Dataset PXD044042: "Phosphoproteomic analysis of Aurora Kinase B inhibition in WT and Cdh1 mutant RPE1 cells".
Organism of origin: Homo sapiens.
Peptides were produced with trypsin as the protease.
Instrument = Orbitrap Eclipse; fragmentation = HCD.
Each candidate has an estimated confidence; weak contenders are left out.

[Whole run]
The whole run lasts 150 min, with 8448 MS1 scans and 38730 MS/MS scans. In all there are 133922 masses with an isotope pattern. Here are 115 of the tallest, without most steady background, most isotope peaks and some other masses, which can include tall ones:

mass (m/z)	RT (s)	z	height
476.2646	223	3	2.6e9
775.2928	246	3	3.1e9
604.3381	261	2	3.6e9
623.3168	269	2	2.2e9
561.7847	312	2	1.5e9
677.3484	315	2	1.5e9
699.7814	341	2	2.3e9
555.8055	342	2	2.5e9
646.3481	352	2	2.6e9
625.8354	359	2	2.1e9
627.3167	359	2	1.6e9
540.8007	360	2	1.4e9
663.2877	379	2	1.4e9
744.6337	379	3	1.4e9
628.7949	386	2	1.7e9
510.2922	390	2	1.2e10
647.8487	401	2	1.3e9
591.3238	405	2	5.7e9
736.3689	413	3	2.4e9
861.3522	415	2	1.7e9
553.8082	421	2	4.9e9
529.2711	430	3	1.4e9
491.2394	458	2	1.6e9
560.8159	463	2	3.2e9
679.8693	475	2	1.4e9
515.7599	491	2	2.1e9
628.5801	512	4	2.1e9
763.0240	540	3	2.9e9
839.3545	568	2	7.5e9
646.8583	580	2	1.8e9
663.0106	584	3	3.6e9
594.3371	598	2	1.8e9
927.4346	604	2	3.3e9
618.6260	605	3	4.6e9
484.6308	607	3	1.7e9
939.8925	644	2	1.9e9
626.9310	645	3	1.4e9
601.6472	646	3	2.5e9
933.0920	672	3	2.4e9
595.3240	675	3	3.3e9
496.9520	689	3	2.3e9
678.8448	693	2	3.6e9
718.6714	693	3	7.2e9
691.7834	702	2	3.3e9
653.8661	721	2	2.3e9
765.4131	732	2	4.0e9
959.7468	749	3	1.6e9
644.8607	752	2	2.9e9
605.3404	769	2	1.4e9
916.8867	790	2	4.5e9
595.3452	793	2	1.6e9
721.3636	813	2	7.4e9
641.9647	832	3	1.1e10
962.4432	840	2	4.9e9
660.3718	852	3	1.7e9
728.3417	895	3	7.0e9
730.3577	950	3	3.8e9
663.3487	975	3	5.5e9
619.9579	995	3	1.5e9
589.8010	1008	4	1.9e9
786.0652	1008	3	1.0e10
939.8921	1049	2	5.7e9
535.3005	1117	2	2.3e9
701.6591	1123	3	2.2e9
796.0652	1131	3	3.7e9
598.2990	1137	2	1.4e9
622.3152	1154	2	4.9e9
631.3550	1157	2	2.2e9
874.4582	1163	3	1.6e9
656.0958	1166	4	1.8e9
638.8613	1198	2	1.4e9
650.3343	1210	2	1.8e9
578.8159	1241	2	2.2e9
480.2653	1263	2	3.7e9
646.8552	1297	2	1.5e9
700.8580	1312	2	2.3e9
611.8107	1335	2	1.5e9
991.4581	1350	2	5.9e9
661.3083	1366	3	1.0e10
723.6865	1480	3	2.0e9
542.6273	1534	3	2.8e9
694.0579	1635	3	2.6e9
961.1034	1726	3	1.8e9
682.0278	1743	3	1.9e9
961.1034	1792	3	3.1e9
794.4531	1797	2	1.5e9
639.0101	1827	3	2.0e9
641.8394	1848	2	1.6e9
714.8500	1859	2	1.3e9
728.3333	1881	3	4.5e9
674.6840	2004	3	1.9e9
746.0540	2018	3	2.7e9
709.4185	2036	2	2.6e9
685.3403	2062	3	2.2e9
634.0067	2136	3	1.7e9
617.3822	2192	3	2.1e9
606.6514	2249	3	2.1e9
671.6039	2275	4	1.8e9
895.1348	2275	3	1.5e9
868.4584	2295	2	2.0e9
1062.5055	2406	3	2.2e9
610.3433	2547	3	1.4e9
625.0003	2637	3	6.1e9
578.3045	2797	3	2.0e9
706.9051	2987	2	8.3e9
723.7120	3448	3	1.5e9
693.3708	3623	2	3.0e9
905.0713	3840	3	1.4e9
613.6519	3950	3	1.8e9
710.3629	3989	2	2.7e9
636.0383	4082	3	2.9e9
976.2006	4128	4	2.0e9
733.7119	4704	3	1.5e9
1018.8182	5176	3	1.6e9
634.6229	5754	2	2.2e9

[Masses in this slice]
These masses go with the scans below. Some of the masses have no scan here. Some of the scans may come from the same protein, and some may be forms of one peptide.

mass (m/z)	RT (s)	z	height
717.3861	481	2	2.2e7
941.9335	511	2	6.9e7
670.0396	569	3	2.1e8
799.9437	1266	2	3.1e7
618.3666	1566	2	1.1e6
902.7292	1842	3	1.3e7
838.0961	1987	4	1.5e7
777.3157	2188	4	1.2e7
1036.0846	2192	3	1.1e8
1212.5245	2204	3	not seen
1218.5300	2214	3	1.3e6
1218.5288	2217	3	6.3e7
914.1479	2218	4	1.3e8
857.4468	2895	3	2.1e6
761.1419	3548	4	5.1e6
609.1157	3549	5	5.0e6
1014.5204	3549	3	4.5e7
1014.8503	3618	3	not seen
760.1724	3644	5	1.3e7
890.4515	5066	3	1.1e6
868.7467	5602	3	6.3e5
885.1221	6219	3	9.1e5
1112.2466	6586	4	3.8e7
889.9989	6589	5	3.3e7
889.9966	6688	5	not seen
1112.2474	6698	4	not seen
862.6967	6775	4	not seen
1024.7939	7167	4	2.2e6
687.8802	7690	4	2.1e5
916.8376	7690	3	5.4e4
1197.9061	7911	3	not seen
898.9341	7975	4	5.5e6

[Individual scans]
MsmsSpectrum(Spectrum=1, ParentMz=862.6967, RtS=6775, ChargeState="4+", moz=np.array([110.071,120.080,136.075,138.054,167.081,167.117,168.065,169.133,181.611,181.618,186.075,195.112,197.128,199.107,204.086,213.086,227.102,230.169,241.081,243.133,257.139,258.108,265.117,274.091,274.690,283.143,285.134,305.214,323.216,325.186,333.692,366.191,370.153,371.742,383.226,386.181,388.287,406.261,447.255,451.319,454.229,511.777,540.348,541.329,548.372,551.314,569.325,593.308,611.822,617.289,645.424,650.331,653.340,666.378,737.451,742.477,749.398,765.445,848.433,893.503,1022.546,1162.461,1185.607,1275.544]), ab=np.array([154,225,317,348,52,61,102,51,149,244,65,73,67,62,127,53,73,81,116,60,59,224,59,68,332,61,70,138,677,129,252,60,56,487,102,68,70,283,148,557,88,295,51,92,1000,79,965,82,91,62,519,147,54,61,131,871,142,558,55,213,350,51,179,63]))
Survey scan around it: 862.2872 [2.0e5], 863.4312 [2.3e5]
Peptide: [+304.2071]-TYPVQEYFLEDC[+57.0215]IQMTHFVPPPK[+304.2071]
Reliability: confident, 99%
Other possibilities: none
Peaks accounted for:
- H immonium, 110.071
- F immonium, 120.080
- Y immonium, 136.075
- internal PP-28, 167.117
- internal PV-28, 169.133
- internal PP, 195.112
- internal PV, 197.128
- internal LE, 243.133
- internal HF-28, 257.139
- internal QE, 258.108
- y2(2+), 274.690
- internal HF, 285.134
- tag ion, 305.214
- y3(2+), 323.216
- internal PVQ, 325.186
- internal MTH, 370.153
- y4(2+), 371.742
- internal THF, 386.181
- b1, 406.261
- y1, 451.319
- internal PVQE, 454.229
- a2, 541.329
- y2, 548.372
- b2-18, 551.314
- b2, 569.325
- internal PVQEY, 617.289
- y3, 645.424
- b3, 666.378
- a4, 737.451
- y4, 742.477
- b4, 765.445
- b5, 893.503
- b6, 1022.546
- b7, 1185.607

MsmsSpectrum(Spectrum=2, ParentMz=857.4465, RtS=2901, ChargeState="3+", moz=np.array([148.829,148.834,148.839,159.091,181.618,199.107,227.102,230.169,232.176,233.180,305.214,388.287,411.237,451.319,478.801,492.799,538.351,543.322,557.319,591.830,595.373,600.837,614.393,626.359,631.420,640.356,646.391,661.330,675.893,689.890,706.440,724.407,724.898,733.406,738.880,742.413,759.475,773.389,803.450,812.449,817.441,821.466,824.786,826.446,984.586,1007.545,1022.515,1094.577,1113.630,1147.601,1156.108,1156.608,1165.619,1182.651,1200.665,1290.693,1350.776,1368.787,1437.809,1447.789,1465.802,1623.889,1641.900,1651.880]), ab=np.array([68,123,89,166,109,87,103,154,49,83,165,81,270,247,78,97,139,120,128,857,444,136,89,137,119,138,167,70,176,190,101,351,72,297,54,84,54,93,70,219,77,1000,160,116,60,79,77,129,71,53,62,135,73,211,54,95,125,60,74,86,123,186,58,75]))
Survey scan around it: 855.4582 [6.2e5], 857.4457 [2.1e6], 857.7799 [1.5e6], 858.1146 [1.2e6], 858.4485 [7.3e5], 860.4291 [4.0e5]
Peptide: [+304.2071]-GLRPGAQES[+79.9663]PVSWPEGSK[+304.2071]
Reliability: confident, 99%
Other possibilities: none
Peaks accounted for:
- W immonium, 159.091
- internal PE-28, 199.107
- internal PE, 227.102
- tag ion, 305.214
- y5(2+), 411.237
- y1, 451.319
- b7(2+), 492.799
- y2, 538.351
- b8(2+), 557.319
- b9-98(2+), 591.830
- y3, 595.373
- b3-17, 614.393
- b3, 631.420
- b10-98(2+), 640.356
- b11-98(2+), 689.890
- y4, 724.407
- b12-98(2+), 733.406
- b11(2+), 738.880
- b12-18(2+), 773.389
- y5-18, 803.450
- y5, 821.466
- parent-98(3+), 824.786
- b13-98(2+), 826.446
- b7, 984.586
- y6, 1007.545
- y7, 1094.577
- b8, 1113.630
- b9-98, 1182.651
- y9, 1290.693
- b12-98, 1465.802
- b13-98, 1651.880

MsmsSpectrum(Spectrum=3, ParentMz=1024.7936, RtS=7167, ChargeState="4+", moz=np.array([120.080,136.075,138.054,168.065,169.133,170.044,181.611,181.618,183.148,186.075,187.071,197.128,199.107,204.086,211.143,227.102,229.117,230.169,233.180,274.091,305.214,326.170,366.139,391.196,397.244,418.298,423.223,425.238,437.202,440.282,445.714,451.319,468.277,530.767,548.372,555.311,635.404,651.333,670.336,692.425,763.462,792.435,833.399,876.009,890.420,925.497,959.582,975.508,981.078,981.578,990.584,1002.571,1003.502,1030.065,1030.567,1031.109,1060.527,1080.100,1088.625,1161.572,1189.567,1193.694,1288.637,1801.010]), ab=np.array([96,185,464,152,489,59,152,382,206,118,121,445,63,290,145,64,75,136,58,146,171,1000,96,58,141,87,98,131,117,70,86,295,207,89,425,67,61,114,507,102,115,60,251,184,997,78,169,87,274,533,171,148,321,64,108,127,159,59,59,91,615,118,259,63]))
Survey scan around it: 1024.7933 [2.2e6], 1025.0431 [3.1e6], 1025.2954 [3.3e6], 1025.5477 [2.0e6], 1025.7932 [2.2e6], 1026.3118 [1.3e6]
Peptide: [+304.2071]-YSDYGIGEVPVEPLDVPLPSTIRPAS[+79.9663]PVAGSPK[+304.2071]
Reliability: likely, 80%
Other possibilities: [+304.2071]-YSDYGIGEVPVEPLDVPLPS[+79.9663]TIRPASPVAGSPK[+304.2071] - unlikely, 15%; [+304.2071]-YSDYGIGEVPVEPLDVPLPST[+79.9663]IRPASPVAGSPK[+304.2071] - unlikely, 5%
Positional isomers that this scan does not fully resolve.
Peaks accounted for (first sequence):
- Y immonium, 136.075
- internal VP-28, 169.133
- internal PL-28, 183.148
- internal GE, 187.071
- internal VP, 197.128
- internal EP-28, 199.107
- internal PL, 211.143
- internal EP, 227.102
- internal EV, 229.117
- tag ion, 305.214
- internal EVP, 326.170
- internal YGIG, 391.196
- internal PVEP, 423.223
- internal EVPV, 425.238
- a1, 440.282
- y1, 451.319
- b1, 468.277
- y2, 548.372
- b2, 555.311
- y3, 635.404
- internal PVEPLD, 651.333
- b3, 670.336
- y4, 692.425
- y5, 763.462
- b4, 833.399
- y15-98(2+), 876.009
- b5, 890.420
- y7, 959.582
- a6, 975.508
- y17-98(2+), 981.078
- y17-98(2+) iso1, 981.578
- b6, 1003.502
- y17(2+), 1030.065
- y17(2+) iso1, 1030.567
- b7, 1060.527
- a8, 1161.572
- b8, 1189.567
- b9, 1288.637

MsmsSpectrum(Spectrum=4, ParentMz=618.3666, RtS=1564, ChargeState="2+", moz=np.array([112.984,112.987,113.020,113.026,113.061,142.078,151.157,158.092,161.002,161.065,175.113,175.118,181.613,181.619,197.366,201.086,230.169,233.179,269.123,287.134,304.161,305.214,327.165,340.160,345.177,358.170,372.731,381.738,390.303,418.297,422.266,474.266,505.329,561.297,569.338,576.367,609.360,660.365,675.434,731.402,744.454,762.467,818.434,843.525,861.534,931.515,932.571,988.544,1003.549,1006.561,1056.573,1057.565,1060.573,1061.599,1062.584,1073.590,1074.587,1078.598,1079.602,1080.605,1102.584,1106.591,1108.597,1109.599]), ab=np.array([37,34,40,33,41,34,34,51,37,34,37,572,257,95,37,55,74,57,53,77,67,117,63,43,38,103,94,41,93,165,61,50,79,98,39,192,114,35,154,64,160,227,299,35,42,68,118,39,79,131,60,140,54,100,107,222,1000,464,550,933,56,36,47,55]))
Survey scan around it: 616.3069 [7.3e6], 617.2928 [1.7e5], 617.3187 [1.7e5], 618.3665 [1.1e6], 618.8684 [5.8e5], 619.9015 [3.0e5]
Peptide: [+304.2071]-ISAVSVAER
Reliability: confident, 99%
Other possibilities: none
Peaks accounted for:
- y1-17, 158.092
- y1, 175.118
- y2-17, 287.134
- y2, 304.161
- tag ion, 305.214
- internal SAVS, 345.177
- y3-17, 358.170
- a1, 390.303
- b1, 418.297
- y4, 474.266
- b2, 505.329
- y5, 561.297
- b3, 576.367
- parent-18(2+), 609.360
- y6, 660.365
- b4, 675.434
- y7, 731.402
- b5-18, 744.454
- b5, 762.467
- y8, 818.434
- b6-18, 843.525
- b6, 861.534
- b7, 932.571

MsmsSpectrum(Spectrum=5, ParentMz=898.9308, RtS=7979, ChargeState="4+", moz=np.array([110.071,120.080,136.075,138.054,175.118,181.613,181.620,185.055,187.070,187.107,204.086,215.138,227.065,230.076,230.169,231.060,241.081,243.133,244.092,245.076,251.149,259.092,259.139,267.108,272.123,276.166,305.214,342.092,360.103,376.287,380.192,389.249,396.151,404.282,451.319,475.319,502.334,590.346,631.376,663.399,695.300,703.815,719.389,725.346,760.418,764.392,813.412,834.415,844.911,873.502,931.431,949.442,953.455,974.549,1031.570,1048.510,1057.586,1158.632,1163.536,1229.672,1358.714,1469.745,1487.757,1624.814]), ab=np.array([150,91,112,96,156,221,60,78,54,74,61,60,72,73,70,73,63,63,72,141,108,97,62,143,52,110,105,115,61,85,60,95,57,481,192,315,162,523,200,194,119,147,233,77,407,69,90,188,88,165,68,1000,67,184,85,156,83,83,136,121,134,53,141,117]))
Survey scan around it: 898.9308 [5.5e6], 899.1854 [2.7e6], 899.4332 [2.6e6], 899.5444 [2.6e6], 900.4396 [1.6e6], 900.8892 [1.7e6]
Peptide: [+304.2071]-VADEDDVDN[+0.9840]EEAALLHEEATM[+15.9949]TIEELLTR
Reliability: possible, 45%
Other possibilities: [+304.2071]-VADEDDVDNEEAALLHEEATM[+15.9949]TIEELLTR selected as M+1 - possible, 45%
A deamidated peptide is hard to tell from a heavier isotope of the unmodified one.
Peaks accounted for (first sequence):
- H immonium, 110.071
- y1, 175.118
- internal AD, 187.070
- internal TI, 215.138
- internal DE-18, 227.065
- internal DD, 231.060
- internal EE-18, 241.081
- internal IE, 243.133
- internal DE, 245.076
- internal LH, 251.149
- internal EE, 259.092
- y2-17, 259.139
- internal HE, 267.108
- internal EAA, 272.123
- y2, 276.166
- tag ion, 305.214
- internal DED-18, 342.092
- internal DED, 360.103
- a1, 376.287
- internal LHE, 380.192
- y3, 389.249
- internal HEE, 396.151
- b1, 404.282
- b2, 475.319
- y4, 502.334
- b3, 590.346
- y5, 631.376
- b4, 719.389
- y6, 760.418
- b5, 834.415
- y14(2+), 844.911
- y7, 873.502
- b6-18, 931.431
- b6, 949.442
- y8, 974.549
- b7, 1048.510
- y9-64, 1057.586
- y10-64, 1158.632
- b8, 1163.536
- y11-64, 1229.672
- y12-64, 1358.714
- y13-64, 1487.757
- y14-64, 1624.814

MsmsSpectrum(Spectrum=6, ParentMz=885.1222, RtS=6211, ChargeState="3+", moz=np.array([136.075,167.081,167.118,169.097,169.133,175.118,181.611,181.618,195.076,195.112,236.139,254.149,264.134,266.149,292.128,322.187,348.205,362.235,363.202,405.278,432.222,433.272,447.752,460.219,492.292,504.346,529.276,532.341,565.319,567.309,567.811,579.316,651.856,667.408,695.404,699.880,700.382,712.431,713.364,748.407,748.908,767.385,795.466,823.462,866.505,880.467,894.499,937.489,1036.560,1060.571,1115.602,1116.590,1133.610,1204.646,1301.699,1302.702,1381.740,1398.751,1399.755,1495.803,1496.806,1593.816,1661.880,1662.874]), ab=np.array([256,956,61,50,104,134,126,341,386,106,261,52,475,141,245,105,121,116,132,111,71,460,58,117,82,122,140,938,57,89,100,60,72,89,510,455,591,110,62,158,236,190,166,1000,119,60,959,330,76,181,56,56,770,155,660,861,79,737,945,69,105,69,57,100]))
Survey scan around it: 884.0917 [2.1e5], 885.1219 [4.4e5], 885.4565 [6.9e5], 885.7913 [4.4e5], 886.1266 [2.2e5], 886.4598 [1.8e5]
Peptide: [+304.2071]-GAVYQAPS[+79.9663]PPPAPVGLGSMAVFR
Reliability: confident, 99%
Other possibilities: none
Peaks accounted for:
- Y immonium, 136.075
- internal PP-28, 167.118
- internal AP, 169.097
- y1, 175.118
- internal PP, 195.112
- internal PVG, 254.149
- internal YQ-28, 264.134
- internal PPA, 266.149
- internal YQ, 292.128
- y2, 322.187
- b1, 362.235
- internal PPPA, 363.202
- a2, 405.278
- y8-17(2+), 432.222
- b2, 433.272
- internal YQAP, 460.219
- y4, 492.292
- a3, 504.346
- b3, 532.341
- y11(2+), 567.309
- y11(2+) iso1, 567.811
- a4, 667.408
- b4, 695.404
- y14(2+), 699.880
- y14(2+) iso1, 700.382
- y15(2+), 748.407
- y15(2+) iso1, 748.908
- y7, 767.385
- a5, 795.466
- b5, 823.462
- a6, 866.505
- y8, 880.467
- b6, 894.499
- y9, 937.489
- y10, 1036.560
- b8-98, 1060.571
- y11-18, 1115.602
- y11-17, 1116.590
- y11, 1133.610
- y12, 1204.646
- y13, 1301.699
- y13 iso1, 1302.702
- y14, 1398.751
- y14 iso1, 1399.755
- y15, 1495.803
- y15 iso1, 1496.806
- y17-98, 1661.880
- y17-98 iso1, 1662.874

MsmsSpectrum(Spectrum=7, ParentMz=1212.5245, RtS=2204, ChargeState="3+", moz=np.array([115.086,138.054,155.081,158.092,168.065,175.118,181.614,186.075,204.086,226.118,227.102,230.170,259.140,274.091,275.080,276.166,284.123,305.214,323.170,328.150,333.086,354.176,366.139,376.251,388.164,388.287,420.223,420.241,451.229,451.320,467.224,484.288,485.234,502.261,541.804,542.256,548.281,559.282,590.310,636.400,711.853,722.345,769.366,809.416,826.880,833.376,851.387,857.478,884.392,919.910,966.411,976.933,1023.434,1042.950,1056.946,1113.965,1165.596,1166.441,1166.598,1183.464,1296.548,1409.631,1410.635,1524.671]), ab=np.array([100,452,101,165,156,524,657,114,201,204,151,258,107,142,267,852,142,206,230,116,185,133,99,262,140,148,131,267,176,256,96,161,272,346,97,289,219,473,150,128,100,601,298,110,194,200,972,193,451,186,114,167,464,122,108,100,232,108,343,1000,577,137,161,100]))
Peptide: [+304.2071]-DK[+304.2071]DDD[-18.0106]GGEDDDANC[+57.0215]NLIC[+57.0215]GDEYGPETR
Reliability: likely, 65%
Other possibilities: [+304.2071]-DK[+304.2071]DD[-18.0106]DGGEDDDANC[+57.0215]NLIC[+57.0215]GDEYGPETR - unlikely, 10%; [+304.2071]-DK[+304.2071]DDDGGE[-18.0106]DDDANC[+57.0215]NLIC[+57.0215]GDEYGPETR - unlikely, 10%
Positional isomers that this scan does not fully resolve.
Peaks accounted for (first sequence):
- internal GP, 155.081
- y1-17, 158.092
- y1, 175.118
- internal PE, 227.102
- y2-17, 259.140
- internal NC[+57.0215], 275.080
- y2, 276.166
- internal GPE, 284.123
- tag ion, 305.214
- internal PET, 328.150
- internal C[+57.0215]GD, 333.086
- internal C[+57.0215]NL, 388.164
- b1, 420.241
- b3(2+), 484.288
- y4-17, 485.234
- y4, 502.261
- b4(2+), 541.804
- y5-17, 542.256
- y5, 559.282
- b5(2+), 590.310
- b8(2+), 711.853
- y6, 722.345
- b9(2+), 769.366
- b10(2+), 826.880
- y7-18, 833.376
- y7, 851.387
- b11(2+), 884.392
- b12(2+), 919.910
- y8, 966.411
- b13(2+), 976.933
- y9, 1023.434
- b14(2+), 1056.946
- b15(2+), 1113.965
- y10-17, 1166.441
- y10, 1183.464
- y11, 1296.548
- y12, 1409.631
- y12 iso1, 1410.635

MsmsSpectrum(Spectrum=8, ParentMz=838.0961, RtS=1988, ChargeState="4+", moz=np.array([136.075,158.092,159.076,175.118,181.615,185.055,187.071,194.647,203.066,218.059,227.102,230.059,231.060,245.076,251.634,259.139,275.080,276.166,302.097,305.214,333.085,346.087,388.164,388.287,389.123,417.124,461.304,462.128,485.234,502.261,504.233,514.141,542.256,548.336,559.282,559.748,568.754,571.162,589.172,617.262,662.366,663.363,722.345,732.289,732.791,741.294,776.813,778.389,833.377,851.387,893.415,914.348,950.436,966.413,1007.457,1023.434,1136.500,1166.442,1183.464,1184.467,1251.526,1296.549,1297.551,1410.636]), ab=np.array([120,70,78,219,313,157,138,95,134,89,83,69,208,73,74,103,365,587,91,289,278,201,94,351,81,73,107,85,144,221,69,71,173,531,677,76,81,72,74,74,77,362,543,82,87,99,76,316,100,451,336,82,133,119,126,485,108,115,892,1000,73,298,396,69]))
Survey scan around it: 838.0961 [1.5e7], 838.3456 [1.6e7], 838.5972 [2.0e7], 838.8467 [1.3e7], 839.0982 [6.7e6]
Peptide: DK[+304.2071]DDDGGEDDDANC[+57.0215]NLIC[+57.0215]GDEYGPETR
Reliability: probable, 90%
Other possibilities: K[+304.2071]DDDDGGEDDDANC[+57.0215]NLIC[+57.0215]GDEYGPETR - unlikely, 10%
The order of two neighbouring residues is in doubt.
Peaks accounted for (first sequence):
- Y immonium, 136.075
- y1-17, 158.092
- internal GE-28, 159.076
- y1, 175.118
- internal GE, 187.071
- internal DD-28, 203.066
- internal C[+57.0215]G, 218.059
- internal PE, 227.102
- internal DD, 231.060
- internal ED, 245.076
- y4(2+), 251.634
- y2-17, 259.139
- internal NC[+57.0215], 275.080
- y2, 276.166
- internal GED, 302.097
- tag ion, 305.214
- internal C[+57.0215]GD, 333.085
- internal DDD, 346.087
- internal C[+57.0215]NL, 388.164
- internal NC[+57.0215]N, 389.123
- internal GEDD, 417.124
- internal C[+57.0215]GDE, 462.128
- y4-17, 485.234
- y4, 502.261
- b7(2+), 504.233
- y5-17, 542.256
- b2, 548.336
- y5, 559.282
- b8-18(2+), 559.748
- b8(2+), 568.754
- b9-18(2+), 617.262
- b3, 663.363
- y6, 722.345
- b11-18(2+), 732.289
- b11-18(2+) iso1, 732.791
- b11(2+), 741.294
- b12(2+), 776.813
- b4, 778.389
- y7-18, 833.377
- y7, 851.387
- b5, 893.415
- b6, 950.436
- y8, 966.413
- b7, 1007.457
- y9, 1023.434
- b8, 1136.500
- y10-17, 1166.442
- y10, 1183.464
- y10 iso1, 1184.467
- b9, 1251.526
- y11, 1296.549
- y11 iso1, 1297.551

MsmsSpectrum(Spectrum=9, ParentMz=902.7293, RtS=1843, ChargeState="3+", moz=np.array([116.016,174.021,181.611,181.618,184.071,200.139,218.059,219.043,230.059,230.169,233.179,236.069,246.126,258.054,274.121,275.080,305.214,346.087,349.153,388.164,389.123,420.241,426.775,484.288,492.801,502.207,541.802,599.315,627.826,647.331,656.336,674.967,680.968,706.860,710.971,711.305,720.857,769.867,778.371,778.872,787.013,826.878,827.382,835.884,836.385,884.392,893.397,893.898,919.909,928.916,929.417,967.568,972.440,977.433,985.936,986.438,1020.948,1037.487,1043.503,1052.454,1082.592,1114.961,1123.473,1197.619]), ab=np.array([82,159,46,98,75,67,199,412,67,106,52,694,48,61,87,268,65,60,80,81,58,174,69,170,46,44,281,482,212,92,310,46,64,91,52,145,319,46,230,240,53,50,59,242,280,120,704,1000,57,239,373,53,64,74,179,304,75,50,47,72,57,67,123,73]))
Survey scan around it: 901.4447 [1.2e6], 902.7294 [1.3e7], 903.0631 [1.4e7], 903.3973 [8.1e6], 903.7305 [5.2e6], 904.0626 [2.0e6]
Peptide: [+304.2071]-DK[+304.2071]DDDGGEDDDANC[+57.0215]NLIC[+57.0215]G
Reliability: confident, 99%
Other possibilities: none
Peaks accounted for:
- y2-18, 218.059
- y2, 236.069
- internal IC[+57.0215]-28, 246.126
- internal IC[+57.0215], 274.121
- internal NC[+57.0215], 275.080
- tag ion, 305.214
- internal DDD, 346.087
- y3, 349.153
- internal C[+57.0215]NL, 388.164
- internal NC[+57.0215]N, 389.123
- b1, 420.241
- b2(2+), 426.775
- b3(2+), 484.288
- internal NC[+57.0215]NL, 502.207
- b4(2+), 541.802
- b5(2+), 599.315
- b6(2+), 627.826
- b7-18(2+), 647.331
- b7(2+), 656.336
- b8(2+), 720.857
- b9(2+), 778.371
- b9(2+) iso1, 778.872
- b10-18(2+), 826.878
- b10-18(2+) iso1, 827.382
- b10(2+), 835.884
- b10(2+) iso1, 836.385
- b11-18(2+), 884.392
- b11(2+), 893.397
- b11(2+) iso1, 893.898
- b12-18(2+), 919.909
- b12(2+), 928.916
- b12(2+) iso1, 929.417
- b3, 967.568
- b13(2+), 985.936
- b13(2+) iso1, 986.438
- b4, 1082.592
- b5, 1197.619

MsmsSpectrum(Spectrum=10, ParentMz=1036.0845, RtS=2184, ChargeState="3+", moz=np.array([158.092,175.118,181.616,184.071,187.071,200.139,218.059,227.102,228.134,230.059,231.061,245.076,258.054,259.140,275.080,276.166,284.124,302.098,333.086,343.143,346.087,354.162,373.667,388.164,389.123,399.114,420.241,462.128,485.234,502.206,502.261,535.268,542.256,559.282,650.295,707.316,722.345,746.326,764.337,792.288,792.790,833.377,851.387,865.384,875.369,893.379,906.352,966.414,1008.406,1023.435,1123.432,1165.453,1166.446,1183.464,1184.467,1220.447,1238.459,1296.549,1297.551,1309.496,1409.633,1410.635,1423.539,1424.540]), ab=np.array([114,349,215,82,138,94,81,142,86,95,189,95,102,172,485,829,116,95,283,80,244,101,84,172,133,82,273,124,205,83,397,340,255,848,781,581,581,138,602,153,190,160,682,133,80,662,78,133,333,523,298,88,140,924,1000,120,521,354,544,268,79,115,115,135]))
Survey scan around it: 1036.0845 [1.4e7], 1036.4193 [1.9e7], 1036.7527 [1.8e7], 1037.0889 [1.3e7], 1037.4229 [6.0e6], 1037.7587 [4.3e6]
Against scan 8, the neutral mass is about 243.12 Da lighter. Shared peaks include that scan's y4, y5, y6, y7, y8, y9, y10 and y11. Shifted by that mass: that scan's b3 to 420.241 (b1 here), b4 to 535.268 (b2 here), b5 to 650.295 (b3 here), b6 to 707.316 (b4 here), b7 to 764.337 (b5 here).
Peptide: [+304.2071]-DDDGGEDDDANC[+57.0215]NLIC[+57.0215]GDEYGPETR
Reliability: confident, 99%
Other possibilities: none
Peaks accounted for:
- y1-17, 158.092
- y1, 175.118
- internal GE, 187.071
- internal NL-28, 200.139
- internal C[+57.0215]G, 218.059
- internal PE, 227.102
- internal NL, 228.134
- internal DD, 231.061
- internal ED, 245.076
- y2-17, 259.140
- internal NC[+57.0215], 275.080
- y2, 276.166
- internal GPE, 284.124
- internal GED, 302.098
- internal C[+57.0215]GD, 333.086
- internal DDD, 346.087
- internal C[+57.0215]NL, 388.164
- internal NC[+57.0215]N, 389.123
- b1, 420.241
- internal C[+57.0215]GDE, 462.128
- y4-17, 485.234
- internal NC[+57.0215]NL, 502.206
- y4, 502.261
- b2, 535.268
- y5-17, 542.256
- y5, 559.282
- b3, 650.295
- b4, 707.316
- y6, 722.345
- b5-18, 746.326
- b5, 764.337
- y7-18, 833.377
- y7, 851.387
- a6, 865.384
- b6-18, 875.369
- b6, 893.379
- y8, 966.414
- b7, 1008.406
- y9, 1023.435
- b8, 1123.432
- y10-18, 1165.453
- y10-17, 1166.446
- y10, 1183.464
- y10 iso1, 1184.467
- b9-18, 1220.447
- b9, 1238.459
- y11, 1296.549
- y11 iso1, 1297.551
- b10, 1309.496
- y12, 1409.633
- y12 iso1, 1410.635
- b11, 1423.539
- b11 iso1, 1424.540

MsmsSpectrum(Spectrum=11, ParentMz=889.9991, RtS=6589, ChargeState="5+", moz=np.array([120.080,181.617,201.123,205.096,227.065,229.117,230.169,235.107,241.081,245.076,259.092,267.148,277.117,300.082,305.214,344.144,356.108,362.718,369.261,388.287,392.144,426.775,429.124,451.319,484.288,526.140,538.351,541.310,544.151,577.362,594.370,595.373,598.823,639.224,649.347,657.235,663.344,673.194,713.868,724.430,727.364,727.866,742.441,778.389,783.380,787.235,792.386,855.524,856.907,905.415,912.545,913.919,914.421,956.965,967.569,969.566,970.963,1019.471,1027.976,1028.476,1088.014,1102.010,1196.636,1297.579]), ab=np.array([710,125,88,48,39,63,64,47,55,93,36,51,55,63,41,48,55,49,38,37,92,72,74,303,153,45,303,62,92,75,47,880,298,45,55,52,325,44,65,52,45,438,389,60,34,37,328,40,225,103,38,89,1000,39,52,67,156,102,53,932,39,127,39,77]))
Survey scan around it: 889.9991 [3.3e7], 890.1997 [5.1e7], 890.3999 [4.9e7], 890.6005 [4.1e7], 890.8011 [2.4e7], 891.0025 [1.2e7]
Peptide: [+304.2071]-K[+304.2071]DDNDEEEEDIDFFEDIDS[+79.9663]DEDEGGLFGSK[+304.2071]
Reliability: confident, 99%
Other possibilities: none
Peaks accounted for:
- F immonium, 120.080
- internal DI-28, 201.123
- internal FG, 205.096
- internal DE-18, 227.065
- internal DI, 229.117
- internal EE-18, 241.081
- internal DE, 245.076
- internal EE, 259.092
- internal FE, 277.117
- tag ion, 305.214
- internal DID, 344.144
- y4-18(2+), 362.718
- b1(2+), 369.261
- internal FED, 392.144
- b2(2+), 426.775
- y1, 451.319
- b3(2+), 484.288
- y2, 538.351
- b4(2+), 541.310
- y3-18, 577.362
- y3, 595.373
- b5(2+), 598.823
- b6(2+), 663.344
- y4-18, 724.430
- b7(2+), 727.866
- y4, 742.441
- b8-18(2+), 783.380
- b8(2+), 792.386
- y5, 855.524
- b9(2+), 856.907
- b10-18(2+), 905.415
- y6, 912.545
- b10(2+), 914.421
- b3, 967.569
- y7, 969.566
- b11(2+), 970.963
- b12-18(2+), 1019.471
- b12(2+), 1028.476
- b13(2+), 1102.010
- b5, 1196.636
- b16(2+), 1297.579

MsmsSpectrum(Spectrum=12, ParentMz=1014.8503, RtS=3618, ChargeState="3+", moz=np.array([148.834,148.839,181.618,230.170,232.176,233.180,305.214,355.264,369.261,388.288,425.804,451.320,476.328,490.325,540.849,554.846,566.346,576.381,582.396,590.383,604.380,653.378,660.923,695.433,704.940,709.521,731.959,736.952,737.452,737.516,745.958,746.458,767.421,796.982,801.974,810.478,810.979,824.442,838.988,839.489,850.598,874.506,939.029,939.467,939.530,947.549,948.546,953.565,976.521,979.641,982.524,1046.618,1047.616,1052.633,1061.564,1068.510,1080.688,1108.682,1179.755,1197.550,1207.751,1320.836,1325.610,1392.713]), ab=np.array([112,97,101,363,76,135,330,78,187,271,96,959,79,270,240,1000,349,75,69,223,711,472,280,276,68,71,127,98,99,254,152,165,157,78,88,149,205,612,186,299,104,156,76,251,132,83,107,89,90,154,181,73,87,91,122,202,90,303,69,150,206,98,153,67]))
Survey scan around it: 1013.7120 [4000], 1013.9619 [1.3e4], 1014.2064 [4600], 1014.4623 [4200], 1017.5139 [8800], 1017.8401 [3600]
Peptide: [+304.2071]-K[+304.2071]LEEVLST[+79.9663]EGAEEN[+0.9840]GNSDK[+304.2071]
Reliability: probable, 90%
Other possibilities: none
Peaks accounted for:
- tag ion, 305.214
- b1(2+), 369.261
- b2(2+), 425.804
- y1, 451.320
- b3(2+), 490.325
- b4(2+), 554.846
- y2, 566.346
- b5(2+), 604.380
- y3, 653.378
- b6(2+), 660.923
- b7-18(2+), 695.433
- a1, 709.521
- b1, 737.516
- b8-98(2+), 745.958
- b8-98(2+) iso1, 746.458
- y4, 767.421
- b9-98(2+), 810.478
- b9-98(2+) iso1, 810.979
- y5, 824.442
- b10-98(2+), 838.988
- b10-98(2+) iso1, 839.489
- b2, 850.598
- b11-98(2+), 874.506
- b12-98(2+), 939.029
- y6, 939.467
- b12-98(2+) iso1, 939.530
- b3, 979.641
- y7, 1068.510
- a4, 1080.688
- b4, 1108.682
- a5, 1179.755
- y8, 1197.550
- b5, 1207.751
- b6, 1320.836
- y10, 1325.610

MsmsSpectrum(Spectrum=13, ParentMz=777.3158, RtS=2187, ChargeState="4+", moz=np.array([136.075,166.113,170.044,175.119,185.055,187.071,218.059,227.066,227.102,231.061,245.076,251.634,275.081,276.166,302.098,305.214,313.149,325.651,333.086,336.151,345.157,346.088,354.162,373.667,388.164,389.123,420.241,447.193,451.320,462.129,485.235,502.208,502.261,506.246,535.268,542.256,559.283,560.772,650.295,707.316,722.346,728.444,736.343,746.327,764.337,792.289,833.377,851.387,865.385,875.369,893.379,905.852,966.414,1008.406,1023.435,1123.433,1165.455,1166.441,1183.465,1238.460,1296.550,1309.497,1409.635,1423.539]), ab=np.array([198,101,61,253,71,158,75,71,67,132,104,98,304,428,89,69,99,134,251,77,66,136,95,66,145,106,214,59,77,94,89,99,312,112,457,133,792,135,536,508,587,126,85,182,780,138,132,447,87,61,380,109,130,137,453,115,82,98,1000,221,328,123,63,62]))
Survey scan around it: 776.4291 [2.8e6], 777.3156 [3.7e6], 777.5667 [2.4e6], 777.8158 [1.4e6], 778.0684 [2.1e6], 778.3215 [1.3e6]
The same neutral mass as scan 10, at another charge and at about the same time. Shared peaks include that scan's y5, y6, y7, y8, y9, y10, y11 and y12.
Peptide: [+304.2071]-DDDGGEDDDANC[+57.0215]NLIC[+57.0215]GDEYGPETR
Reliability: confident, 99%
Other possibilities: none
Peaks accounted for:
- Y immonium, 136.075
- y1, 175.119
- internal GE, 187.071
- internal C[+57.0215]G, 218.059
- internal ED-18, 227.066
- internal PE, 227.102
- internal DD, 231.061
- internal ED, 245.076
- y4(2+), 251.634
- internal NC[+57.0215], 275.081
- y2, 276.166
- internal GED, 302.098
- tag ion, 305.214
- internal C[+57.0215]GD, 333.086
- internal DDD, 346.088
- internal C[+57.0215]NL, 388.164
- internal NC[+57.0215]N, 389.123
- b1, 420.241
- internal C[+57.0215]GDE, 462.129
- y4-17, 485.235
- internal NC[+57.0215]NL, 502.208
- y4, 502.261
- b2, 535.268
- y5-17, 542.256
- y5, 559.283
- b3, 650.295
- b4, 707.316
- y6, 722.346
- a5, 736.343
- b5-18, 746.327
- b5, 764.337
- y7-18, 833.377
- y7, 851.387
- a6, 865.385
- b6-18, 875.369
- b6, 893.379
- y8, 966.414
- b7, 1008.406
- y9, 1023.435
- b8, 1123.433
- y10-18, 1165.455
- y10-17, 1166.441
- y10, 1183.465
- b9, 1238.460
- y11, 1296.550
- b10, 1309.497
- y12, 1409.635
- b11, 1423.539

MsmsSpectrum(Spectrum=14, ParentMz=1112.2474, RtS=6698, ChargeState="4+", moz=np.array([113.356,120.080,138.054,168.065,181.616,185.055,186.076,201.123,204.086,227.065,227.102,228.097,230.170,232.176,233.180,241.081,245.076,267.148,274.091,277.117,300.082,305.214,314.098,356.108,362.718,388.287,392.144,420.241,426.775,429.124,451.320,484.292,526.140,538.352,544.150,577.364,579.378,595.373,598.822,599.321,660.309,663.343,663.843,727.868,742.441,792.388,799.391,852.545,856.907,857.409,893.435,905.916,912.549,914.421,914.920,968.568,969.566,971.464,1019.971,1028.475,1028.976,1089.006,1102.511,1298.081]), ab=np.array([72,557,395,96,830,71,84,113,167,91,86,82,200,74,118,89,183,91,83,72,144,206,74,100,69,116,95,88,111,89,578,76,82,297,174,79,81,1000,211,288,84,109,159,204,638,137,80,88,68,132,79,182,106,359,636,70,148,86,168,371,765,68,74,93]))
The same neutral mass as scan 11, in a different charge state, but 2 min later. The peaks in common include scan 11's b10(2+), b12(2+), y1, y2, y3, y4, y6 and y7.
Peptide: [+304.2071]-K[+304.2071]DDNDEEEEDIDFFEDIDS[+79.9663]DEDEGGLFGSK[+304.2071]
Reliability: confident, 98%
Other possibilities: none
Peaks accounted for:
- F immonium, 120.080
- internal DE-18, 227.065
- internal DE, 245.076
- internal FE, 277.117
- tag ion, 305.214
- y4-18(2+), 362.718
- internal FED, 392.144
- b2(2+), 426.775
- y1, 451.320
- b3(2+), 484.292
- y2, 538.352
- y3-18, 577.364
- y3, 595.373
- b5(2+), 598.822
- b5(2+) iso1, 599.321
- b6(2+), 663.343
- b6(2+) iso1, 663.843
- b7(2+), 727.868
- y4, 742.441
- b8(2+), 792.388
- b2, 852.545
- b9(2+), 856.907
- b9(2+) iso1, 857.409
- b10-17(2+), 905.916
- y6, 912.549
- b10(2+), 914.421
- b10(2+) iso1, 914.920
- y7, 969.566
- b12-17(2+), 1019.971
- b12(2+), 1028.475
- b12(2+) iso1, 1028.976

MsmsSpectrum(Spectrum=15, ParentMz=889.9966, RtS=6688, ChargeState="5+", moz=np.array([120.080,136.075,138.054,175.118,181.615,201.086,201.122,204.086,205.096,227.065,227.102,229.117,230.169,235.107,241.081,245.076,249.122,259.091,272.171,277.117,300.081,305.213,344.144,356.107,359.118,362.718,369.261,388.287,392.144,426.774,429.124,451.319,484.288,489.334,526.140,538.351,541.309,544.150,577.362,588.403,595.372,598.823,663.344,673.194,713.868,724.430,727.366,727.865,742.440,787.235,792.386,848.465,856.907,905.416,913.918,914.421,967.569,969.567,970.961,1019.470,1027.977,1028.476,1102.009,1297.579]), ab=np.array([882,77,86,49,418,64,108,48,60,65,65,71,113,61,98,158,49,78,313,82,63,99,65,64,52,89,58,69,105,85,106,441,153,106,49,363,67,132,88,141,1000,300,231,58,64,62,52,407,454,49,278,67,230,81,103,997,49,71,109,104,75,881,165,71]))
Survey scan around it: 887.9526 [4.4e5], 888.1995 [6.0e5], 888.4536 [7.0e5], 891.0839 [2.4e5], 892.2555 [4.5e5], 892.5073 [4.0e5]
Same precursor as scan 11, but 2 min later. The peaks in common include that scan's b12(2+), b13(2+), b16(2+), y1, y2, y3, y4 and y7.
Peptide: [+304.2071]-K[+304.2071]DDNDEEEEDIDFFEDIDS[+79.9663]DEDEGGLFGSK[+304.2071]
Reliability: confident, 99%
Other possibilities: none
Peaks accounted for:
- F immonium, 120.080
- internal DI-28, 201.122
- internal FG, 205.096
- internal DE-18, 227.065
- internal DI, 229.117
- internal EE-18, 241.081
- internal DE, 245.076
- internal FE-28, 249.122
- internal EE, 259.091
- internal FE, 277.117
- tag ion, 305.213
- internal DID, 344.144
- internal NDE, 359.118
- y4-18(2+), 362.718
- b1(2+), 369.261
- internal FED, 392.144
- b2(2+), 426.774
- y1, 451.319
- b3(2+), 484.288
- y2, 538.351
- b4(2+), 541.309
- y3-18, 577.362
- y3, 595.372
- b5(2+), 598.823
- b6(2+), 663.344
- y4-18, 724.430
- b7(2+), 727.865
- y4, 742.440
- b8(2+), 792.386
- b9(2+), 856.907
- b10-18(2+), 905.416
- b10(2+), 914.421
- b3, 967.569
- y7, 969.567
- b11(2+), 970.961
- b12-18(2+), 1019.470
- b12(2+), 1028.476
- b13(2+), 1102.009
- b16(2+), 1297.579

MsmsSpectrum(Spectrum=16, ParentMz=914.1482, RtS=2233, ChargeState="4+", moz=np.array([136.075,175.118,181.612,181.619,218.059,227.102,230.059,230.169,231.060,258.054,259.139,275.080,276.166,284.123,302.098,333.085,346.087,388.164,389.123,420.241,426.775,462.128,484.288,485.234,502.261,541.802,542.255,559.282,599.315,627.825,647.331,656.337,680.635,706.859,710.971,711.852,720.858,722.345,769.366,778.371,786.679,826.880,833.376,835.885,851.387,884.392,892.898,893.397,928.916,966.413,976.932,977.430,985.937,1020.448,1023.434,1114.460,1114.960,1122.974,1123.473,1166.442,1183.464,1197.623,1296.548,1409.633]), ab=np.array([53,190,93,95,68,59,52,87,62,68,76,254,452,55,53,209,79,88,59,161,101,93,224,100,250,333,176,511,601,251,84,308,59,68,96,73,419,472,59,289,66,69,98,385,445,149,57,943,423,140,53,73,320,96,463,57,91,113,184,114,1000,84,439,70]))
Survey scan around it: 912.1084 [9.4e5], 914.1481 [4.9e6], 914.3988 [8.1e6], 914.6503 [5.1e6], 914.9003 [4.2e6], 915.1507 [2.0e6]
Against scan 8, the neutral mass is about 304.21 Da heavier. The peaks in common include that scan's y4, y5, y6, y7, y8, y9, y10 and y11. Moved by the same mass, divided by the ion's charge: scan 8's b5 to 1197.623, b7(2+) to 656.337, b8(2+) to 720.858, b11(2+) to 893.397, b12(2+) to 928.916.
Peptide: [+304.2071]-DK[+304.2071]DDDGGEDDDANC[+57.0215]NLIC[+57.0215]GDEYGPETR
Reliability: confident, 99%
Other possibilities: none
Peaks accounted for:
- Y immonium, 136.075
- y1, 175.118
- internal C[+57.0215]G, 218.059
- internal PE, 227.102
- internal DD, 231.060
- y2-17, 259.139
- internal NC[+57.0215], 275.080
- y2, 276.166
- internal GPE, 284.123
- internal GED, 302.098
- internal C[+57.0215]GD, 333.085
- internal DDD, 346.087
- internal C[+57.0215]NL, 388.164
- internal NC[+57.0215]N, 389.123
- b1, 420.241
- b2(2+), 426.775
- internal C[+57.0215]GDE, 462.128
- b3(2+), 484.288
- y4-17, 485.234
- y4, 502.261
- b4(2+), 541.802
- y5-17, 542.255
- y5, 559.282
- b5(2+), 599.315
- b6(2+), 627.825
- b7-18(2+), 647.331
- b7(2+), 656.337
- b8-18(2+), 711.852
- b8(2+), 720.858
- y6, 722.345
- b9-18(2+), 769.366
- b9(2+), 778.371
- b10-18(2+), 826.880
- y7-18, 833.376
- b10(2+), 835.885
- y7, 851.387
- b11-18(2+), 884.392
- b11(2+), 893.397
- b12(2+), 928.916
- y8, 966.413
- b13-18(2+), 976.932
- b13-17(2+), 977.430
- b13(2+), 985.937
- y9, 1023.434
- b15-17(2+), 1114.460
- b15-17(2+) iso1, 1114.960
- b15(2+), 1122.974
- b15(2+) iso1, 1123.473
- y10-17, 1166.442
- y10, 1183.464
- b5, 1197.623
- y11, 1296.548
- y12, 1409.633

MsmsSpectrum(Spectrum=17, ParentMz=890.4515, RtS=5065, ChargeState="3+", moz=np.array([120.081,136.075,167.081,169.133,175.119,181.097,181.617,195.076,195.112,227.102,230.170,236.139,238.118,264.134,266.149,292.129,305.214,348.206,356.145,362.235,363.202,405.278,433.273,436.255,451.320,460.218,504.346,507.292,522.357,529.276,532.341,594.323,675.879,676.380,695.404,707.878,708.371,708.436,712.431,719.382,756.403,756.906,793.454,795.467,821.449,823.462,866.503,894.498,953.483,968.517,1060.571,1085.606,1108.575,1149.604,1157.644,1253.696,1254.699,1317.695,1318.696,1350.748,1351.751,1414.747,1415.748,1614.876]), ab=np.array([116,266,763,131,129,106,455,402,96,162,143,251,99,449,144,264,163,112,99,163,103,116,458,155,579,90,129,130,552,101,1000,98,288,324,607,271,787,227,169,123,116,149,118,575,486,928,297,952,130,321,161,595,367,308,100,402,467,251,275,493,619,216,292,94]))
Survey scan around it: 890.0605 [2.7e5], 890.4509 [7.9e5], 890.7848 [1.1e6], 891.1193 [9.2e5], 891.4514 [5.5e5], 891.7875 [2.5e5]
Against scan 6, this peptide measures about 15.99 Da heavier. Shared peaks include scan 6's b1, b2, b3, b4, b5, b6 and y1. Moved by the same mass, divided by the ion's charge: that scan's y9 to 953.483, y11 to 1149.604, y13 to 1317.695, y14 to 1414.747, y14(2+) to 707.878.
Peptide: [+304.2071]-GAVYQAPS[+79.9663]PPPAPVGLGSM[+15.9949]AVFR
Reliability: confident, 99%
Other possibilities: none
Peaks accounted for:
- F immonium, 120.081
- Y immonium, 136.075
- y1, 175.119
- internal PPA, 266.149
- tag ion, 305.214
- b1, 362.235
- internal PPPA, 363.202
- a2, 405.278
- b2, 433.273
- internal YQAP, 460.218
- a3, 504.346
- b3, 532.341
- y14-64(2+), 675.879
- y14-64(2+) iso1, 676.380
- b4, 695.404
- y14(2+), 707.878
- y7-64, 719.382
- y15(2+), 756.403
- y15(2+) iso1, 756.906
- a5, 795.467
- b5, 823.462
- a6, 866.503
- b6, 894.498
- y9, 953.483
- b8-98, 1060.571
- y11-64, 1085.606
- y11, 1149.604
- y13-64, 1253.696
- y13-64 iso1, 1254.699
- y13, 1317.695
- y13 iso1, 1318.696
- y14-64, 1350.748
- y14-64 iso1, 1351.751
- y14, 1414.747
- y14 iso1, 1415.748

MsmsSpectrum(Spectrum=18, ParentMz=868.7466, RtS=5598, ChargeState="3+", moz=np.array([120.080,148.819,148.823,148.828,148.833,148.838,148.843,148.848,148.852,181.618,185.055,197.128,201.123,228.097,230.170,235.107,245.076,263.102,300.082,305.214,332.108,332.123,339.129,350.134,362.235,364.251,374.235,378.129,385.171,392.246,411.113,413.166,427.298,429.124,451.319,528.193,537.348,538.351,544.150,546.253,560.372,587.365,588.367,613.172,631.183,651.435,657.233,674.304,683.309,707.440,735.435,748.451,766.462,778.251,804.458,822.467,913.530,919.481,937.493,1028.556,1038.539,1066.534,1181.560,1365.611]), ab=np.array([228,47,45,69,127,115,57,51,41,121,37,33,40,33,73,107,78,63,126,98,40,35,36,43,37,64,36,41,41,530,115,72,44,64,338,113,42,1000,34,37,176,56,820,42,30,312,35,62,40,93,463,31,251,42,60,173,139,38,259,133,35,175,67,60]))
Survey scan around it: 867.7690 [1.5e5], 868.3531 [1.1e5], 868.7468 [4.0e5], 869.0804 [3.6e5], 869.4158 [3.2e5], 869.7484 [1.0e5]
Peptide: [+304.2071]-SPVFSDEDS[+79.9663]DLDFDISK[+304.2071]
Reliability: confident, 99%
Other possibilities: none
Peaks accounted for:
- F immonium, 120.080
- internal PV, 197.128
- internal IS, 201.123
- internal FS, 235.107
- internal DE, 245.076
- internal DF, 263.102
- tag ion, 305.214
- internal SDE, 332.108
- internal FSD-18, 332.123
- internal FSD, 350.134
- a1, 364.251
- internal DFD, 378.129
- b1, 392.246
- y1, 451.319
- y2, 538.351
- internal PVFSD, 546.253
- a3, 560.372
- b3, 588.367
- y3, 651.435
- a4, 707.440
- b4, 735.435
- y4-18, 748.451
- y4, 766.462
- b5-18, 804.458
- b5, 822.467
- y5, 913.530
- b6-18, 919.481
- b6, 937.493
- y6, 1028.556
- a7, 1038.539
- b7, 1066.534
- b8, 1181.560
- b10-98, 1365.611

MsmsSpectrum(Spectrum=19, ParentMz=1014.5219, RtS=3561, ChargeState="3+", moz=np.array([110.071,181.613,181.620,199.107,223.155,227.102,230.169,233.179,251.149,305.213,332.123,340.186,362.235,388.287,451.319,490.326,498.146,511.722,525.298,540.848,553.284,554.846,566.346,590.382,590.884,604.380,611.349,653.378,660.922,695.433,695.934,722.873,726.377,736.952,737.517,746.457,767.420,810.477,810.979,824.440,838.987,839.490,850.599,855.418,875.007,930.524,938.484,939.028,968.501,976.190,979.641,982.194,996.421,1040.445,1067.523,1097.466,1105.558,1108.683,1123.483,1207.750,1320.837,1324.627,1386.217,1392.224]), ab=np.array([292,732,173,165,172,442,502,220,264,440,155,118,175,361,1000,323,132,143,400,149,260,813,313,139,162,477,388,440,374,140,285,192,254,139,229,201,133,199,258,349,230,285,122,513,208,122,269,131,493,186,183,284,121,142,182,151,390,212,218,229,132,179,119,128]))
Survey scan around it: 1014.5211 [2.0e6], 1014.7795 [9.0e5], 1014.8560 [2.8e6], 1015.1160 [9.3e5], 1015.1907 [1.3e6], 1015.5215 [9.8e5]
Compared with scan 12, this peptide measures about 0.99 Da lighter. The peaks in common include scan 12's b5(2+), b6, b6(2+), y1, y2, y3, y4 and y5. Moved by the same mass: that scan's y6 to 938.484, y7 to 1067.523, y10 to 1324.627.
Peptide: [+304.2071]-K[+304.2071]LEEVLS[+79.9663]TEGAEENGNSDK[+304.2071]
Reliability: probable, 95%
Other possibilities: [+304.2071]-K[+304.2071]LEEVLST[+79.9663]EGAEENGNSDK[+304.2071] - unlikely, 5%
Positional isomers that this scan does not fully resolve.
Peaks accounted for (first sequence):
- tag ion, 305.213
- y1, 451.319
- b3(2+), 490.326
- b4(2+), 554.846
- y2, 566.346
- b5(2+), 604.380
- y3, 653.378
- b6(2+), 660.922
- b7-98(2+), 695.433
- b1, 737.517
- y4, 767.420
- b9-98(2+), 810.477
- b9-98(2+) iso1, 810.979
- y5, 824.440
- b10-98(2+), 838.987
- b10-98(2+) iso1, 839.490
- b2, 850.599
- y6, 938.484
- b12-98(2+), 939.028
- b3, 979.641
- y7, 1067.523
- b4, 1108.683
- b5, 1207.750
- b6, 1320.837
- y10, 1324.627

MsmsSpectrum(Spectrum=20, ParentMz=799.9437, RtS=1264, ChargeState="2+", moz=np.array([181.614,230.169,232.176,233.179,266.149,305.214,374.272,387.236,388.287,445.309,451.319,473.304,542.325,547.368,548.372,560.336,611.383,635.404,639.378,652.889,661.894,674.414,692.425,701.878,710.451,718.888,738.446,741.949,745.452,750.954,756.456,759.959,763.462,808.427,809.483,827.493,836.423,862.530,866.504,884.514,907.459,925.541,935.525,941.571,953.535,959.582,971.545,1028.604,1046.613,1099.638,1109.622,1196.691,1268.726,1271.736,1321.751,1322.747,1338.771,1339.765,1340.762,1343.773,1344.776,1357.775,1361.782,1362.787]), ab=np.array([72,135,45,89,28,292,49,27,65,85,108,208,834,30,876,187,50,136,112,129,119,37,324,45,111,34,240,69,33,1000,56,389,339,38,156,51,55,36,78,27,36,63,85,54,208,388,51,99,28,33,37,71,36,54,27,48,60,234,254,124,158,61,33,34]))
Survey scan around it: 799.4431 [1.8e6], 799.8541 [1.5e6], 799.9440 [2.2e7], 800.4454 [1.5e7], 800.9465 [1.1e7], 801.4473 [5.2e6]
Peptide: [+304.2071]-PAS[+79.9663]PVAGSPK[+304.2071]
Reliability: confident, 99%
Other possibilities: none
Peaks accounted for:
- tag ion, 305.214
- a1, 374.272
- a2, 445.309
- y1, 451.319
- b2, 473.304
- b3-98, 542.325
- y2, 548.372
- y3, 635.404
- b4-98, 639.378
- y4-18, 674.414
- y4, 692.425
- b5-98, 738.446
- y5-18, 745.452
- parent-98(2+), 750.954
- y5, 763.462
- a5, 808.427
- b6-98, 809.483
- b5, 836.423
- y6, 862.530
- b7-98, 866.504
- b6, 907.459
- y7-18, 941.571
- b8-98, 953.535
- y7, 959.582
- y8-98, 1028.604
- y9-98, 1099.638

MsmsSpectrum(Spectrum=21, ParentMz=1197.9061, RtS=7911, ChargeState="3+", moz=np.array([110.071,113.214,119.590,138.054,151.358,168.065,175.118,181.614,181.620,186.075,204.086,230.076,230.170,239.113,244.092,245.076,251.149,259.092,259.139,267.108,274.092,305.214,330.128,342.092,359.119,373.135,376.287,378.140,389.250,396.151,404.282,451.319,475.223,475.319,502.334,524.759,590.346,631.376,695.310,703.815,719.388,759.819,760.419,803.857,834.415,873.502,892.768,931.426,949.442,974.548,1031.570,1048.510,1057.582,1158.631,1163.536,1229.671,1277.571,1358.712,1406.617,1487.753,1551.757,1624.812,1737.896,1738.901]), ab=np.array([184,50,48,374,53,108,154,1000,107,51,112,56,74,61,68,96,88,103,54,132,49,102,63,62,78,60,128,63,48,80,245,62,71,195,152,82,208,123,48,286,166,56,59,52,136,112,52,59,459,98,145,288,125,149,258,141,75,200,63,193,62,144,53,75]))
Peptide: [+304.2071]-VADEDDVDNEEAALLHEEATM[+15.9949]TIEELLTR
Reliability: confident, 99%
Other possibilities: none
Peaks accounted for:
- H immonium, 110.071
- y1, 175.118
- y2-17, 259.139
- tag ion, 305.214
- internal DDV, 330.128
- internal DNE, 359.119
- internal NEE, 373.135
- a1, 376.287
- internal HEE-18, 378.140
- y3, 389.250
- internal HEE, 396.151
- b1, 404.282
- b2, 475.319
- y4, 502.334
- b3, 590.346
- y5, 631.376
- b4, 719.388
- y6, 760.419
- b5, 834.415
- y7, 873.502
- b6-18, 931.426
- b6, 949.442
- y8, 974.548
- b7, 1048.510
- y9-64, 1057.582
- y10-64, 1158.631
- b8, 1163.536
- y11-64, 1229.671
- b9, 1277.571
- y12-64, 1358.712
- b10, 1406.617
- y13-64, 1487.753
- y13, 1551.757
- y14-64, 1624.812
- y15-64, 1737.896
- y15-64 iso1, 1738.901

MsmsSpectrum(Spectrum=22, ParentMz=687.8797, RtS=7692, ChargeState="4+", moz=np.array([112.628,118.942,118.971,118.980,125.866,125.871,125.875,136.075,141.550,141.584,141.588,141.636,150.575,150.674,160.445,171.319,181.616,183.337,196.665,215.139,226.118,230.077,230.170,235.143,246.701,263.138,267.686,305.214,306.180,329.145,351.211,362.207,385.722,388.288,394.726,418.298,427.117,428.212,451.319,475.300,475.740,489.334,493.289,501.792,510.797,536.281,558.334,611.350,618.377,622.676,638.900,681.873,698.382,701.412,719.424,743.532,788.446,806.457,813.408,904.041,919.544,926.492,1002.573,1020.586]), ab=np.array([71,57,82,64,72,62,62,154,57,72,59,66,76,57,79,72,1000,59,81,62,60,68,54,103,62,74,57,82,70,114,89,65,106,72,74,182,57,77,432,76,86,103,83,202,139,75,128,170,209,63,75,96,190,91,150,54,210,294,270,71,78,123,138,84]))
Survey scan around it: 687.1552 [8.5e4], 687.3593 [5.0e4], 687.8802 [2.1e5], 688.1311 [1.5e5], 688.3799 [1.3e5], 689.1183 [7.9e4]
Peptide: [+304.2071]-IAETSITINDVVYVIDSC[+57.0215]K[+304.2071]
Reliability: confident, 99%
Other possibilities: none
Peaks accounted for:
- Y immonium, 136.075
- tag ion, 305.214
- y2(2+), 306.180
- internal NDV, 329.145
- internal VVY, 362.207
- b1, 418.298
- internal NDVV, 428.212
- y1, 451.319
- b2, 489.334
- y2, 611.350
- b3, 618.377
- y3, 698.382
- b4-18, 701.412
- b4, 719.424
- b5-18, 788.446
- b5, 806.457
- y4, 813.408
- b6, 919.544
- y5, 926.492
- b7-18, 1002.573
- b7, 1020.586

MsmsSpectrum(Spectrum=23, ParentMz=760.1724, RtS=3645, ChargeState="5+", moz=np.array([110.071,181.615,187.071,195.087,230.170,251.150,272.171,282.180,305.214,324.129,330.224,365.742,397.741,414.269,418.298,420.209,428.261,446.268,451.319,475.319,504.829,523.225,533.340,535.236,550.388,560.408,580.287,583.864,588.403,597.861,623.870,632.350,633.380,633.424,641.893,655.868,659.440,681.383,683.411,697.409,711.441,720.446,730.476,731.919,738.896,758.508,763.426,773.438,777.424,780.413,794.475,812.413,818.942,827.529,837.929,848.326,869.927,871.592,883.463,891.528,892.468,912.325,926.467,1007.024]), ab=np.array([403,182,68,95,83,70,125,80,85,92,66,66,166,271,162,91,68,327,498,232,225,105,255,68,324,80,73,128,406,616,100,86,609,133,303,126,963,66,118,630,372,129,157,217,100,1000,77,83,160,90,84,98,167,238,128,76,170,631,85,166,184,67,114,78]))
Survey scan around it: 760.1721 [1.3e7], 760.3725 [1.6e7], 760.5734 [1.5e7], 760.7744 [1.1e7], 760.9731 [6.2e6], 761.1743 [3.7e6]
Peptide: [+304.2071]-LGLAVIHGEAQC[+57.0215]TELDM[+15.9949]DDGRHS[+79.9663]PPM[+15.9949]VK[+304.2071]
Reliability: probable, 95%
Other possibilities: none
Peaks accounted for:
- H immonium, 110.071
- internal GE, 187.071
- internal HG, 195.087
- internal IH, 251.150
- tag ion, 305.214
- internal HGE, 324.129
- y4-64(2+), 365.742
- y4(2+), 397.741
- y5-64(2+), 414.269
- b1, 418.298
- y5(2+), 446.268
- y1, 451.319
- b2, 475.319
- b7(2+), 504.829
- b8(2+), 533.340
- y2, 550.388
- a3, 560.408
- b3, 588.403
- b9(2+), 597.861
- b10(2+), 633.380
- y3-64, 633.424
- y9-98(2+), 655.868
- b4, 659.440
- b11(2+), 697.409
- y4-64, 730.476
- b5, 758.508
- b12(2+), 777.424
- y4, 794.475
- b13-18(2+), 818.942
- y5-64, 827.529
- b6, 871.592
- b14-18(2+), 883.463
- y5, 891.528
- b14(2+), 892.468

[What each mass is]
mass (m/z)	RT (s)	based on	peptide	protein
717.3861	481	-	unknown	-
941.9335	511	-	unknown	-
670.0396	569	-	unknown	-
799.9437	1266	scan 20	[+304.2071]-PAS[+79.9663]PVAGSPK[+304.2071]	COASY (or a close relative)
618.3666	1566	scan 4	[+304.2071]-ISAVSVAER	DHX9
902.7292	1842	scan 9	[+304.2071]-DK[+304.2071]DDDGGEDDDANC[+57.0215]NLIC[+57.0215]G	DHX9
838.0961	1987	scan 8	DK[+304.2071]DDDGGEDDDANC[+57.0215]NLIC[+57.0215]GDEYGPETR	DHX9
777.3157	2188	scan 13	[+304.2071]-DDDGGEDDDANC[+57.0215]NLIC[+57.0215]GDEYGPETR	DHX9
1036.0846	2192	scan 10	[+304.2071]-DDDGGEDDDANC[+57.0215]NLIC[+57.0215]GDEYGPETR	DHX9
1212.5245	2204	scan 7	[+304.2071]-DK[+304.2071]DDD[-18.0106]GGEDDDANC[+57.0215]NLIC[+57.0215]GDEYGPETR (site uncertain)	DHX9
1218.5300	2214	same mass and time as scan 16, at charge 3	[+304.2071]-DK[+304.2071]DDDGGEDDDANC[+57.0215]NLIC[+57.0215]GDEYGPETR	DHX9
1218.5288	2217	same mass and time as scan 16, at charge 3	[+304.2071]-DK[+304.2071]DDDGGEDDDANC[+57.0215]NLIC[+57.0215]GDEYGPETR	DHX9
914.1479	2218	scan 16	[+304.2071]-DK[+304.2071]DDDGGEDDDANC[+57.0215]NLIC[+57.0215]GDEYGPETR	DHX9
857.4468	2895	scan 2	[+304.2071]-GLRPGAQES[+79.9663]PVSWPEGSK[+304.2071]	CCDC9B
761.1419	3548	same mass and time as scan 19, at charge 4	[+304.2071]-K[+304.2071]LEEVLS[+79.9663]TEGAEENGNSDK[+304.2071] (site uncertain)	PPM1G
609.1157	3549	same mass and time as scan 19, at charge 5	[+304.2071]-K[+304.2071]LEEVLS[+79.9663]TEGAEENGNSDK[+304.2071] (site uncertain)	PPM1G
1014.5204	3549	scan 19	[+304.2071]-K[+304.2071]LEEVLS[+79.9663]TEGAEENGNSDK[+304.2071] (site uncertain)	PPM1G
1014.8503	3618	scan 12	[+304.2071]-K[+304.2071]LEEVLST[+79.9663]EGAEEN[+0.9840]GNSDK[+304.2071]	PPM1G
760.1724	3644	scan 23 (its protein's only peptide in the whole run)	[+304.2071]-LGLAVIHGEAQC[+57.0215]TELDM[+15.9949]DDGRHS[+79.9663]PPM[+15.9949]VK[+304.2071]	PRPSAP1 (rests on one peptide)
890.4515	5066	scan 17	[+304.2071]-GAVYQAPS[+79.9663]PPPAPVGLGSM[+15.9949]AVFR	COASY
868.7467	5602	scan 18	[+304.2071]-SPVFSDEDS[+79.9663]DLDFDISK[+304.2071]	MPHOSPH10
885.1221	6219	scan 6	[+304.2071]-GAVYQAPS[+79.9663]PPPAPVGLGSMAVFR	COASY
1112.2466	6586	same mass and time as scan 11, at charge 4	[+304.2071]-K[+304.2071]DDNDEEEEDIDFFEDIDS[+79.9663]DEDEGGLFGSK[+304.2071]	MPHOSPH10
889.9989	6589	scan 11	[+304.2071]-K[+304.2071]DDNDEEEEDIDFFEDIDS[+79.9663]DEDEGGLFGSK[+304.2071]	MPHOSPH10
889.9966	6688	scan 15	[+304.2071]-K[+304.2071]DDNDEEEEDIDFFEDIDS[+79.9663]DEDEGGLFGSK[+304.2071]	MPHOSPH10
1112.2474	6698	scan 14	[+304.2071]-K[+304.2071]DDNDEEEEDIDFFEDIDS[+79.9663]DEDEGGLFGSK[+304.2071]	MPHOSPH10
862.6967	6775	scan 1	[+304.2071]-TYPVQEYFLEDC[+57.0215]IQMTHFVPPPK[+304.2071]	DHX9
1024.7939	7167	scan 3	[+304.2071]-YSDYGIGEVPVEPLDVPLPSTIRPAS[+79.9663]PVAGSPK[+304.2071] (site uncertain)	COASY (or a close relative)
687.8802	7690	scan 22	[+304.2071]-IAETSITINDVVYVIDSC[+57.0215]K[+304.2071]	DHX9
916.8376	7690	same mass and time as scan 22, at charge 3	[+304.2071]-IAETSITINDVVYVIDSC[+57.0215]K[+304.2071]	DHX9
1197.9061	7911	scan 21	[+304.2071]-VADEDDVDNEEAALLHEEATM[+15.9949]TIEELLTR	PPM1G
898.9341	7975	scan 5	[+304.2071]-VADEDDVDN[+0.9840]EEAALLHEEATM[+15.9949]TIEELLTR (uncertain)	PPM1G

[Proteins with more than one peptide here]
- Scans 1, 4, 7, 8, 9, 10, 13, 16 and 22: 6 peptides of ATP-dependent RNA helicase A (DHX9, Q08211). These scans cover residues 448-456, 567-589, 595-621 and 715-733 of its 1270 residues.
- Scans 3, 6, 17 and 20: 3 peptides of Isoform 2 of Bifunctional coenzyme A synthase (COASY, Q13057-2). These scans cover residues 12-34 and 182-214 of its 593 residues. 2 of the peptides could also come from a close relative.
- Scans 5, 12, 19 and 21: 2 peptides of Protein phosphatase 1G (PPM1G, O15355). These scans cover residues 131-159 and 521-539 of its 546 residues.
- Scans 11, 14, 15 and 18: 2 peptides of U3 small nucleolar ribonucleoprotein protein MPP10 (MPHOSPH10, O00566). These scans cover residues 163-179 and 224-253 of its 681 residues.